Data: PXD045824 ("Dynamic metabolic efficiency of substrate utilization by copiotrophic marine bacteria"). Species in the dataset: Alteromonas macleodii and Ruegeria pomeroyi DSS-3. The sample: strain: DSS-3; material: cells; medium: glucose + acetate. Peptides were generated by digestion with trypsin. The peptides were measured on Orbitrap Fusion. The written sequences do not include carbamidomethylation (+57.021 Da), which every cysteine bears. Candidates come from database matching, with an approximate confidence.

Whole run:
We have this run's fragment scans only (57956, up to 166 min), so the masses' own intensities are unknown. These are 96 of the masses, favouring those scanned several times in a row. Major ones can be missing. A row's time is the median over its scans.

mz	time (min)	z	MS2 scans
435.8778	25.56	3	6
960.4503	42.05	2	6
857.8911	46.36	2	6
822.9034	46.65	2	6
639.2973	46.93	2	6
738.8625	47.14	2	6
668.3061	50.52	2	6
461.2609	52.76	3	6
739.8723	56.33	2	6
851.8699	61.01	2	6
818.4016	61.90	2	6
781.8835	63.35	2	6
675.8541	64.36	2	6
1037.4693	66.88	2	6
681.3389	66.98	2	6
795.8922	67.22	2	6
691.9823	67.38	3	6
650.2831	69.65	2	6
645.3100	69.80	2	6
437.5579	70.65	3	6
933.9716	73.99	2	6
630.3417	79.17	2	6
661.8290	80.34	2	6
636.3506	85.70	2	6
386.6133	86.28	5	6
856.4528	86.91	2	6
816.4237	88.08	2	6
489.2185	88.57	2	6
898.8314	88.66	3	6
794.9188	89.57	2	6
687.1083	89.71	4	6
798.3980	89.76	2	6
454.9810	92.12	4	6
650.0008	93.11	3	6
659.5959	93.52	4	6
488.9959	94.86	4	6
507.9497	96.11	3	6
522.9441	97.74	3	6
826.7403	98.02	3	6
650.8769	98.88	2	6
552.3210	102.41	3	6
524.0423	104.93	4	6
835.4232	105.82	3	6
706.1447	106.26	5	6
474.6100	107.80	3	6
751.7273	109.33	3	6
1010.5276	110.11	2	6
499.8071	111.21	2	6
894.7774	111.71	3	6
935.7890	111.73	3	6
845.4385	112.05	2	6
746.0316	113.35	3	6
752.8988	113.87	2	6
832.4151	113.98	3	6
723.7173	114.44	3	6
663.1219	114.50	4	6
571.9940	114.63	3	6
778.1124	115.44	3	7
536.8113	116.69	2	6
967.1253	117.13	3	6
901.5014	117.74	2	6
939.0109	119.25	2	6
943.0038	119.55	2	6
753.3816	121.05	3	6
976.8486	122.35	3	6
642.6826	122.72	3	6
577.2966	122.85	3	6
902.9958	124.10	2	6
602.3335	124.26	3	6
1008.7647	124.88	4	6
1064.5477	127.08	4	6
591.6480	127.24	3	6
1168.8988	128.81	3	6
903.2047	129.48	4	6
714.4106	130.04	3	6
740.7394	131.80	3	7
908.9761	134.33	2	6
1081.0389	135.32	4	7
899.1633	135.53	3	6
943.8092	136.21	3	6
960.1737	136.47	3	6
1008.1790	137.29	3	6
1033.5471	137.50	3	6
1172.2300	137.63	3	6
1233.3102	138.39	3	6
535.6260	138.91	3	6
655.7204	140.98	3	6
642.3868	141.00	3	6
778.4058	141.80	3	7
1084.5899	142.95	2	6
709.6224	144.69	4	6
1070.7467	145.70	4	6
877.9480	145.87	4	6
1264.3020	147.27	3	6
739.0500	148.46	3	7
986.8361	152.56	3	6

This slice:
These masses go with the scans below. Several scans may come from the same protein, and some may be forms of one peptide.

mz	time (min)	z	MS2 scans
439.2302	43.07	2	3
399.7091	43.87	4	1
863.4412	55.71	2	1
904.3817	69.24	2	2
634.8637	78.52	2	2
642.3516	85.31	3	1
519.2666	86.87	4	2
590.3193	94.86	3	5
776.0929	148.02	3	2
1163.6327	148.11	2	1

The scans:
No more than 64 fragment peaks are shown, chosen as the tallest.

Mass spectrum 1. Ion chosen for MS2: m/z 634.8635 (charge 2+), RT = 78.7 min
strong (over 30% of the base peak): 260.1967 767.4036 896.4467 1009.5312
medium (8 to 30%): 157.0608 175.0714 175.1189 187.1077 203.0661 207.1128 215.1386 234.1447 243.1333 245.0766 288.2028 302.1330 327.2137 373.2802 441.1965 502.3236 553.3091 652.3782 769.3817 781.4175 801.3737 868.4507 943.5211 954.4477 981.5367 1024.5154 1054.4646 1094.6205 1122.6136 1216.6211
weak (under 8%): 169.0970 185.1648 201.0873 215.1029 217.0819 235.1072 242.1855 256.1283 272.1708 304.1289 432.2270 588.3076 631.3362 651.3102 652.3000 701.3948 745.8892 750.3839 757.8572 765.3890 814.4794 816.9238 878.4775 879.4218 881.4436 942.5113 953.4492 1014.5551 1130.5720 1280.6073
Identified fragments: y2 +LK = 260.1967; y3 +L = 373.2802; y4 +E = 502.3236; y8 = 942.5113; b3 +RAV = 327.2137; b5 +PE = 553.3091; b6 +V = 652.3782; b7 +D = 767.4036; b8 +E = 896.4467; b9 +L = 1009.5312; b10 +L = 1122.6136; y2-H2O = 242.1855; b7-NH3 = 750.3839; b8-NH3 = 879.4218; a8 = 868.4507; a9 = 981.5367; a10 = 1094.6205; int VD-CO = 187.1077; int VD = 215.1029; int EL-CO = 215.1386; int DE-CO = 217.0819; int EL = 243.1333; int DE = 245.0766; int PEVD = 441.1965
Proposed sequence: RAVPEVDELLK
Probability correct: 0.99
Alternatives: -
Source protein: 27 kDa outer membrane protein, putative (SPO2591, Q5LQA2)

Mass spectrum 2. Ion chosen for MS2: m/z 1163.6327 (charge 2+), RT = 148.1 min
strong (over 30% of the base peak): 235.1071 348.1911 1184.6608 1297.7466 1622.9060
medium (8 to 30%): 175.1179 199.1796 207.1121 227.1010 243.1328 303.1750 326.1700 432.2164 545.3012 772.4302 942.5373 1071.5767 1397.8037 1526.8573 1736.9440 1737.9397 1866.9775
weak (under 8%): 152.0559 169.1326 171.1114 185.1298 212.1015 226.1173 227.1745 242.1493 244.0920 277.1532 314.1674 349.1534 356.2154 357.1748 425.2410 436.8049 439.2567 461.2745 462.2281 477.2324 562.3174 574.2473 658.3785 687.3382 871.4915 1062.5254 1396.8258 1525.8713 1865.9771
Identified fragments: y1 +R = 175.1179; y2 +Q = 303.1750; y3 +E = 432.2164; y4 +L = 545.3012; y5 +L = 658.3785; y6 +N = 772.4302; y7 +V = 871.4915; y8 +A = 942.5373; y9 +E = 1071.5767; y10 +I = 1184.6608; y11 +I = 1297.7466; y12 +V = 1396.8258; y13 +E = 1525.8713; y14 +P = 1622.9060; y15 +N = 1736.9440; y16 +E = 1865.9771; b2 +AY = 235.1071; b3 +L = 348.1911; b4 +L = 461.2745; b6-NH3 = 687.3382; a2 = 207.1121; int AV = 171.1114; int LL-CO = 199.1796; int NP = 212.1015; int PE = 227.1010; int LL = 227.1745; int LE = 243.1328; int EN = 244.0920; int YL = 277.1532; int IEA = 314.1674; int PEV = 326.1700; int LLE = 356.2154; int LEN = 357.1748; int PEVI = 439.2567; y15 iso1 = 1737.9397
Proposed sequence: AYLLENPEVIIEAVNLLEQR
Probability correct: 0.99
Alternatives: -
Source protein: 27 kDa outer membrane protein, putative (SPO2591, Q5LQA2)

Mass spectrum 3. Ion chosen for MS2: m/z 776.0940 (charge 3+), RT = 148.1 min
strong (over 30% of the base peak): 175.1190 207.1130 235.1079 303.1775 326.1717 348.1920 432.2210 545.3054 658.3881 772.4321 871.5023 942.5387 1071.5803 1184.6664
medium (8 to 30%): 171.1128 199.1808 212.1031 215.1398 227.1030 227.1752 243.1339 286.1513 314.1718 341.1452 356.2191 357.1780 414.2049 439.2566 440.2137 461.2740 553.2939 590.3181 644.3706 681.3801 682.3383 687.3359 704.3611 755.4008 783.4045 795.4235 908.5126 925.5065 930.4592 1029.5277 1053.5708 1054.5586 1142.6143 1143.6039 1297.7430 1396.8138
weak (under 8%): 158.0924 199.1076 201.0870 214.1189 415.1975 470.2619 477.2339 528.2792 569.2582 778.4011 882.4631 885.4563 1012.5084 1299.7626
The same neutral mass as scan 2, at another charge and at about the same time. Shared peaks include scan 2's y5, y6, y7, y8, y9, y10, y11 and y12.
Identified fragments: y1 +R = 175.1190; y2 +Q = 303.1775; y3 +E = 432.2210; y4 +L = 545.3054; y5 +L = 658.3881; y6 +N = 772.4321; y7 +V = 871.5023; y8 +A = 942.5387; y9 +E = 1071.5803; y10 +I = 1184.6664; y11 +I = 1297.7430; y12 +V = 1396.8138; b2 +AY = 235.1079; b3 +L = 348.1920; b4 +L = 461.2740; b5 +E = 590.3181; b6 +N = 704.3611; b8 +PE = 930.4592; b9 +V = 1029.5277; b10 +I = 1142.6143; y1-NH3 = 158.0924; y2-NH3 = 286.1513; y3-NH3 = 415.1975; y4-NH3 = 528.2792; y6-NH3 = 755.4008; y8-NH3 = 925.5065; y9-H2O = 1053.5708; y9-NH3 = 1054.5586; b6-NH3 = 687.3359; b7-H2O = 783.4045; b9-NH3 = 1012.5084; a2 = 207.1130; int AV = 171.1128; int PE-CO = 199.1076; int LL-CO = 199.1808; int EA = 201.0870; int NP = 212.1031; int VN = 214.1189; int LE-CO = 215.1398; int PE = 227.1030; int LL = 227.1752; int LE = 243.1339; int IEA = 314.1718; int PEV = 326.1717; int ENP = 341.1452; int LLE = 356.2191; int LEN = 357.1780; int PEVI = 439.2566; int NPEV = 440.2137; int LLEN = 470.2619; int PEVIIE = 681.3801
Proposed sequence: AYLLENPEVIIEAVNLLEQR
Probability correct: 0.99
Alternatives: -
Source protein: 27 kDa outer membrane protein, putative (SPO2591, Q5LQA2)

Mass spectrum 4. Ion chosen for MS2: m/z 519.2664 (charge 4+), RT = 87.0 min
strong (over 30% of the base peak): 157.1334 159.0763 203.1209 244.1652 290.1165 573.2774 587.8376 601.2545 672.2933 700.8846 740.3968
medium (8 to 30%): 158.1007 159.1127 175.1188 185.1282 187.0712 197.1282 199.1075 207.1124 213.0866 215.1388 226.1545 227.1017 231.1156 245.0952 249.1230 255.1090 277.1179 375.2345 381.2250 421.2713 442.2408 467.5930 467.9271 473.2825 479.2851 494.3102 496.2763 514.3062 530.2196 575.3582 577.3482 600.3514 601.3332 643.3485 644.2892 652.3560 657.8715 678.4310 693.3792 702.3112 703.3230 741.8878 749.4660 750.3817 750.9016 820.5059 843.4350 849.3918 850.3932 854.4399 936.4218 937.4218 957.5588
Identified fragments: y2 +PK = 244.1652; y3 +H = 381.2250; y4 +L = 494.3102; y6 +AI = 678.4310; y7 +A = 749.4660; y7++ = 375.2345; y8 +A = 820.5059; y9 +H = 957.5588; y9++ = 479.2851; y11++ +LE = 600.3514; y13++ +GE = 693.3792; y16++ +GEN = 843.4350; b2 +SA = 159.0763; b3 +M = 290.1165; y2-H2O = 226.1545; y14-NH3++ = 741.8878
Proposed sequence: SAMVGENGELEHAAAILHPK
Probability correct: 0.99
Alternatives: -
Source protein: Peptide synthase (SPO0826, Q5LV76)
Likely also present: DREEAAPEFADRLVAINR, charge 4, m/z 518.77; its peaks: y1 = 175.1188; y4 = 473.2825; b4 = 530.2196; b5 = 601.2545; b6 = 672.2933

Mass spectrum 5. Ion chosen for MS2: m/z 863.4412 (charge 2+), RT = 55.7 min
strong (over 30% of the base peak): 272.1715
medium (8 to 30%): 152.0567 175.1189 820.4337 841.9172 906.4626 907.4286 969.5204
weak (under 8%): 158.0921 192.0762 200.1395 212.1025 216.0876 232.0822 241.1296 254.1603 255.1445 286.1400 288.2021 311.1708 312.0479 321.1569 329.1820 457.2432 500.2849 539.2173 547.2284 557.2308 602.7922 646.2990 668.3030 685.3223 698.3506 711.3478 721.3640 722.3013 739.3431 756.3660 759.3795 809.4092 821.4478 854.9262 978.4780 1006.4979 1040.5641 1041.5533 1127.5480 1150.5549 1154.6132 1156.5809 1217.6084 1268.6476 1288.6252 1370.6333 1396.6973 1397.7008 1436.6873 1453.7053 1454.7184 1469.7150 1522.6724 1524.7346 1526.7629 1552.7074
Identified fragments: y1 +R = 175.1189; y2 +P = 272.1715; y4 +CD = 547.2284; y5 +V = 646.2990; y6 +I = 759.3795; y8 +PL = 969.5204; y9 +A = 1040.5641; y10 +N = 1154.6132; y11 +N = 1268.6476; y12 +Q = 1396.6973; b2 +AK = 200.1395; b3 +E = 329.1820; b4 +Q = 457.2432; b6 +NN = 685.3223; b7 +A = 756.3660; b13 = 1453.7053; y1-NH3 = 158.0921; y2-H2O = 254.1603; y2-NH3 = 255.1445; b3-H2O = 311.1708; b6-NH3 = 668.3030; b7-NH3 = 739.3431; b13-NH3 = 1436.6873; int PLIVCD = 698.3506; y12 iso1 = 1397.7008; b13 iso1 = 1454.7184
Proposed sequence: AKEQNNAPLIVCDPR picked at isotope +1
Probability correct: 0.90
Alternatives: -
Source protein: Formate dehydrogenase, alpha subunit, putative (SPO1796, Q5LSH2)

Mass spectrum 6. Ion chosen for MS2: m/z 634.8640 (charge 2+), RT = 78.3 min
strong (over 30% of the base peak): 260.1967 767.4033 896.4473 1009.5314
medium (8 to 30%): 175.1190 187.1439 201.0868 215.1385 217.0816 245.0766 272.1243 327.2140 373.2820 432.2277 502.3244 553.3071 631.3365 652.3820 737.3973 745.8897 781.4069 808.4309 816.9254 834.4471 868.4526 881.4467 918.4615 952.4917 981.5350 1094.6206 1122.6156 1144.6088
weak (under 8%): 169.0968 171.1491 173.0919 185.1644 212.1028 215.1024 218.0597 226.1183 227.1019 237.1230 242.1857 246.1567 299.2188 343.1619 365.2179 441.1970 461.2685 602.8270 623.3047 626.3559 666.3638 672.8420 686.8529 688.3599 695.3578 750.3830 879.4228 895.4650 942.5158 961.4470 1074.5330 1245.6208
The same precursor as scan 1 and at about the same time. Shared peaks include scan 1's b7, b8, b9, b10, y2, y3, y4 and y8.
Identified fragments: y2 +LK = 260.1967; y3 +L = 373.2820; y4 +E = 502.3244; y8 = 942.5158; b3 +RAV = 327.2140; b5 +PE = 553.3071; b6 +V = 652.3820; b7 +D = 767.4033; b8 +E = 896.4473; b9 +L = 1009.5314; b10 +L = 1122.6156; y2-H2O = 242.1857; b7-NH3 = 750.3830; b8-NH3 = 879.4228; a3 = 299.2188; a8 = 868.4526; a9 = 981.5350; a10 = 1094.6206; precursor-NH3++ = 626.3559; int VD = 215.1024; int DE-CO = 217.0816; int PE = 227.1019; int DE = 245.0766; int PEVD = 441.1970
Proposed sequence: RAVPEVDELLK
Probability correct: 0.99
Alternatives: -
Source protein: 27 kDa outer membrane protein, putative (SPO2591, Q5LQA2)

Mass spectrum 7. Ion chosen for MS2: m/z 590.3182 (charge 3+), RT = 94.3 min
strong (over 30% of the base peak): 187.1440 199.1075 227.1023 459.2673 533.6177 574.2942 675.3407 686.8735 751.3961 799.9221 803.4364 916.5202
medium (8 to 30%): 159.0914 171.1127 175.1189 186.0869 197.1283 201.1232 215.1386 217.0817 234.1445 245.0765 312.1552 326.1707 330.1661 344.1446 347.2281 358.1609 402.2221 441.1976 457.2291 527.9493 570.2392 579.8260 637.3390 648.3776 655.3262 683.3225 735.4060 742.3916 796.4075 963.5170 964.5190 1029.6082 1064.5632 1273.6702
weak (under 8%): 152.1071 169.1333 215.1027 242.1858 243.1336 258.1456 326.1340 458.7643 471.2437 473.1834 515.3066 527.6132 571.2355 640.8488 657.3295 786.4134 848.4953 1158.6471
Identified fragments: y1 +R = 175.1189; y4 +GNI = 459.2673; y5 +D = 574.2942; y6 +T = 675.3407; y7 +K = 803.4364; y7++ = 402.2221; y8 +L = 916.5202; y8++ = 458.7643; y9 +L = 1029.6082; y9++ = 515.3066; y10 +E = 1158.6471; y10++ = 579.8260; y11 +D = 1273.6702; y11++ = 637.3390; y12++ +V = 686.8735; y13++ +E = 751.3961; y14++ +P = 799.9221; y14+++ = 533.6177; b2 +AV = 171.1127; y6-H2O = 657.3295; y7-NH3 = 786.4134; y13-H2O++ = 742.3916; int VP-CO = 169.1333; int VP = 197.1283; int PE-CO = 199.1075; int VD = 215.1027; int TD = 217.0817; int PE = 227.1023; int LK = 242.1858; int EL = 243.1336; int DE = 245.0765; int EVD-H2O = 326.1340; int VPE = 326.1707; int EVD = 344.1446; int DEL = 358.1609; int PEVD = 441.1976; int VDEL = 457.2291; int DELL = 471.2437; int PEVDE = 570.2392; int PEVDEL = 683.3225
Proposed sequence: AVPEVDELLKTDGNIR
Probability correct: 0.99
Alternatives: -
Source protein: 27 kDa outer membrane protein, putative (SPO2591, Q5LQA2)
Likely also present: LTDLSIGMLSK, charge 2, m/z 589.33; its peaks: b2 = 215.1386; y2 = 234.1445; b3 = 330.1661; y3 = 347.2281; y6 = 648.3776; y7 = 735.4060; y8 = 848.4953; y9 = 963.5170; y10 = 1064.5632

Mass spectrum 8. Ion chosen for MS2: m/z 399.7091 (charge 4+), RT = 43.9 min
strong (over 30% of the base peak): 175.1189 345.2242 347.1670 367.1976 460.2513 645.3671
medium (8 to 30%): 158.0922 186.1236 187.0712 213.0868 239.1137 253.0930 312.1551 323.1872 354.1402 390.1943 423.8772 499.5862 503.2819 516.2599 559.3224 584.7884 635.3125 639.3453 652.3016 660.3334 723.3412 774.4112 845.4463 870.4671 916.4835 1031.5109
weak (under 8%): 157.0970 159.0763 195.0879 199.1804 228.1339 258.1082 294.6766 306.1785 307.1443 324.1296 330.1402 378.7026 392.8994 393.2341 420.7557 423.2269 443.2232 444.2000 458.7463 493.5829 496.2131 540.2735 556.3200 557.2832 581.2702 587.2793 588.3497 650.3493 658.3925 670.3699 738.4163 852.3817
Identified fragments: y1 +R = 175.1189; y3 +GL = 345.2242; y4 +D = 460.2513; y5 +K = 588.3497; y5++ = 294.6766; y6 +G = 645.3671; y6++ = 323.1872; y7 +E = 774.4112; y8 +A = 845.4463; y8++ = 423.2269; y9 +A = 916.4835; y9++ = 458.7463; y10 +D = 1031.5109; y10++ = 516.2599; y11++ +H = 584.7884; y11+++ = 390.1943; y12++ +T = 635.3125; y12+++ = 423.8772; y15+++ +GGL = 499.5862; b2 +VG = 157.0970; y1-NH3 = 158.0922; y4-NH3 = 443.2232; y7-H2O++ = 378.7026; a3 = 186.1236; int DA-CO = 159.0763; int DA = 187.0712; int GGL = 228.1339; int TH = 239.1137; int HD = 253.0930; int DAA = 258.1082; int HDA = 324.1296; int THD = 354.1402
Proposed sequence: VGGLTHDAAEGKDGLR
Probability correct: 0.99
Alternatives: -
Source protein: Peptide synthase (SPO0826, Q5LV76)

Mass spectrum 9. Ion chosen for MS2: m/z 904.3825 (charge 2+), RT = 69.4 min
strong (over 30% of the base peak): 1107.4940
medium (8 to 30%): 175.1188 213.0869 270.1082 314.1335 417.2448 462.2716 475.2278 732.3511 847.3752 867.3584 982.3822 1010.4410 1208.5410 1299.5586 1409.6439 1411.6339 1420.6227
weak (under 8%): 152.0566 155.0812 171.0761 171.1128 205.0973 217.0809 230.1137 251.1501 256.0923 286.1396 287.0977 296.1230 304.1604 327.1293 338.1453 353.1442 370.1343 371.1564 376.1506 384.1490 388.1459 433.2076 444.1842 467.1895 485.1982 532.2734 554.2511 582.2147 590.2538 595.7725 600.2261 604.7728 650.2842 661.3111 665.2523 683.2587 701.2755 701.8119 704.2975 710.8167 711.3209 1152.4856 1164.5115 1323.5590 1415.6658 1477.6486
Identified fragments: y1 +R = 175.1188; y2 +E = 304.1604; y3 +L = 417.2448; y4 +D = 532.2734; y5 +E = 661.3111; y6 +A = 732.3511; y7 +D = 847.3752; y8 +Y = 1010.4410; y9 +P = 1107.4940; y9++ = 554.2511; y10 +T = 1208.5410; y10++ = 604.7728; y11 +D = 1323.5590; y12 +P = 1420.6227; y12++ = 710.8167; y13 +G = 1477.6486; b2 +TD = 217.0809; b5 +GGG = 388.1459; b6 +P = 485.1982; b7 +D = 600.2261; b8 +T = 701.2755; y10-H2O++ = 595.7725; y12-H2O++ = 701.8119; b3-H2O = 256.0923; b5-H2O = 370.1343; b6-H2O = 467.1895; b7-H2O = 582.2147; b8-H2O = 683.2587; int GP = 155.0812; int PD = 213.0869; int GPD = 270.1082; int DGGG = 287.0977; int PDT-H2O = 296.1230; int PDT = 314.1335; int GGPD = 327.1293; int GPDT = 371.1564; int PYD = 376.1506; y12++ iso1 = 711.3209
Proposed sequence: TDGGGPDTPYDAEDLER
Probability correct: 0.99
Alternatives: -
Source protein: Lipoprotein, putative (SPO2987, Q5LP63)

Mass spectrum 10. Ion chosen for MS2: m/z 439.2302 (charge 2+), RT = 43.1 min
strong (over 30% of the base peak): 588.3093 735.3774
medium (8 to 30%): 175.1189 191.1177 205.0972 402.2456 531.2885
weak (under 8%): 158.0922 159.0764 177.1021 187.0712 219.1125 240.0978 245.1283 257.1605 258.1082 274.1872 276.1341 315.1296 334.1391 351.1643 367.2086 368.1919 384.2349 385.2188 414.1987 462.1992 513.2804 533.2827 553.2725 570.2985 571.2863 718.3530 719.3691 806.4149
Identified fragments: y1 +R = 175.1189; y2 +V = 274.1872; y3 +Q = 402.2456; y4 +E = 531.2885; y5 +G = 588.3093; y6 +F = 735.3774; y6++ = 368.1919; y7 +A = 806.4149; y1-NH3 = 158.0922; y2-NH3 = 257.1605; y3-H2O = 384.2349; y3-NH3 = 385.2188; y4-H2O = 513.2804; y5-H2O = 570.2985; y5-NH3 = 571.2863; y6-NH3 = 718.3530; int GE-CO = 159.0764; int FG-CO = 177.1021; int GE = 187.0712; int AF-CO = 191.1177; int FG = 205.0972; int AF = 219.1125; int EQ-H2O = 240.0978; int EQ = 258.1082; int AFG = 276.1341; int GEQ = 315.1296; int FGE = 334.1391; int GEQV = 414.1987; int FGEQ = 462.1992
Proposed sequence: AAFGEQVR
Probability correct: 0.99
Alternatives: -
Source protein: 27 kDa outer membrane protein, putative (SPO2591, Q5LQA2)

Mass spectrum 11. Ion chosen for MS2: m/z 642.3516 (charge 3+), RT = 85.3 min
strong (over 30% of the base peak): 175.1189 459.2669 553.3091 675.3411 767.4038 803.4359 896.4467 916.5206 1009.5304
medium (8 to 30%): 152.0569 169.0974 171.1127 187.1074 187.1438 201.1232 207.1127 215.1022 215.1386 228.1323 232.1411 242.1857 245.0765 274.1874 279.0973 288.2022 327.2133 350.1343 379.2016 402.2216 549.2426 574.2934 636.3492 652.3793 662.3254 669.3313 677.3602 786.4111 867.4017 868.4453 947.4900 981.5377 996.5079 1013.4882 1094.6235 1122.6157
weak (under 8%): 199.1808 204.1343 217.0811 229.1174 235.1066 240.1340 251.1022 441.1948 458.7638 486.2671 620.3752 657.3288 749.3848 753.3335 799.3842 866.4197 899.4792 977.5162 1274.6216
Against scan 7, the neutral mass is about 156.10 Da heavier. Shared peaks include scan 7's y1, y4, y5, y6, y7, y7++, y8 and y8++. Moved by the same mass: scan 7's b2 to 327.2133 (b3 here).
Identified fragments: y1 +R = 175.1189; y2 +I = 288.2022; y4 +GN = 459.2669; y5 +D = 574.2934; y6 +T = 675.3411; y7 +K = 803.4359; y7++ = 402.2216; y8 +L = 916.5206; y8++ = 458.7638; b3 +RAV = 327.2133; b5 +PE = 553.3091; b6 +V = 652.3793; b7 +D = 767.4038; b8 +E = 896.4467; b9 +L = 1009.5304; b10 +L = 1122.6157; y6-H2O = 657.3288; y7-NH3 = 786.4111; a9 = 981.5377; a10 = 1094.6235; precursor-H2O+++ = 636.3492; int AV = 171.1127; int VD-CO = 187.1074; int EV-CO = 201.1232; int VD = 215.1022; int TD = 217.0811; int NI = 228.1323; int EV = 229.1174; int LK = 242.1857; int DE = 245.0765; int PEVD = 441.1948
Proposed sequence: RAVPEVDELLKTDGNIR
Probability correct: 0.99
Alternatives: -
Source protein: 27 kDa outer membrane protein, putative (SPO2591, Q5LQA2)

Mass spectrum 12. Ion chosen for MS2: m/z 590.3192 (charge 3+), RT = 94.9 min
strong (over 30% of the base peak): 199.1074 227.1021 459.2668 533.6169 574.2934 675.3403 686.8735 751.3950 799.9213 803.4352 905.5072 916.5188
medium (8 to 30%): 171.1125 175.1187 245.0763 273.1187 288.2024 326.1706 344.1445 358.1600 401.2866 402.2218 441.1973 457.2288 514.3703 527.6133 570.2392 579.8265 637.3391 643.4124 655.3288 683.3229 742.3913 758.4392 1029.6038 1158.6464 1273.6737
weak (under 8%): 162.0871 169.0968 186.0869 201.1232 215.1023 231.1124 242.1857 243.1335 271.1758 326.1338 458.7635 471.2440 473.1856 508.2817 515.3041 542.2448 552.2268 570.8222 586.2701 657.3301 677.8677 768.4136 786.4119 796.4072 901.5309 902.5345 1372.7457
Same precursor as scan 7. Recurring here: scan 7's y10, y10++, y11, y11++, y12++, y13++, y14++ and y14+++.
Identified fragments: y1 +R = 175.1187; y2 +I = 288.2024; y4 +GN = 459.2668; y5 +D = 574.2934; y6 +T = 675.3403; y7 +K = 803.4352; y7++ = 402.2218; y8 +L = 916.5188; y8++ = 458.7635; y9 +L = 1029.6038; y9++ = 515.3041; y10 +E = 1158.6464; y10++ = 579.8265; y11 +D = 1273.6737; y11++ = 637.3391; y12 +V = 1372.7457; y12++ = 686.8735; y13++ +E = 751.3950; y14++ +P = 799.9213; y14+++ = 533.6169; b2 +AV = 171.1125; y2-NH3 = 271.1758; y6-H2O = 657.3301; y7-NH3 = 786.4119; y10-H2O++ = 570.8222; y12-H2O++ = 677.8677; y13-H2O++ = 742.3913; int PE-CO = 199.1074; int VD = 215.1023; int PE = 227.1021; int LK = 242.1857; int EL = 243.1335; int DE = 245.0763; int EVD-H2O = 326.1338; int VPE = 326.1706; int EVD = 344.1445; int DEL = 358.1600; int PEVD = 441.1973; int VDEL = 457.2288; int DELL = 471.2440; int EVDE = 473.1856; int PEVDE = 570.2392; int PEVDEL = 683.3229
Proposed sequence: AVPEVDELLKTDGNIR
Probability correct: 0.99
Alternatives: -
Source protein: 27 kDa outer membrane protein, putative (SPO2591, Q5LQA2)

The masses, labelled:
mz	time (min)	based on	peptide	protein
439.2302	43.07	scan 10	AAFGEQVR	27 kDa outer membrane protein, putative (Q5LQA2)
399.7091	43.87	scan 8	VGGLTHDAAEGKDGLR	Peptide synthase (Q5LV76)
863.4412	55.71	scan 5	AKEQNNAPLIVCDPR picked at isotope +1	Formate dehydrogenase, alpha subunit, putative (Q5LSH2)
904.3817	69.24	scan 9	TDGGGPDTPYDAEDLER	Lipoprotein, putative (Q5LP63)
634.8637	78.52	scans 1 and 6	RAVPEVDELLK	27 kDa outer membrane protein, putative (Q5LQA2)
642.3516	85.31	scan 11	RAVPEVDELLKTDGNIR	27 kDa outer membrane protein, putative (Q5LQA2)
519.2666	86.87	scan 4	SAMVGENGELEHAAAILHPK	Peptide synthase (Q5LV76)
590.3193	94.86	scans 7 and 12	AVPEVDELLKTDGNIR	27 kDa outer membrane protein, putative (Q5LQA2)
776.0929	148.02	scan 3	AYLLENPEVIIEAVNLLEQR	27 kDa outer membrane protein, putative (Q5LQA2)
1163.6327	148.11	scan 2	AYLLENPEVIIEAVNLLEQR	27 kDa outer membrane protein, putative (Q5LQA2)

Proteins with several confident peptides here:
- Scans 1, 2, 3, 6, 7, 10, 11 and 12: 5 peptides of 27 kDa outer membrane protein, putative (SPO2591, Q5LQA2). These scans cover residues 34-61 and 112-128 of its 252 residues.
- Scans 4 and 8: 2 peptides of Peptide synthase (SPO0826, Q5LV76). These scans cover residues 82-101 and 178-193 of its 193 residues.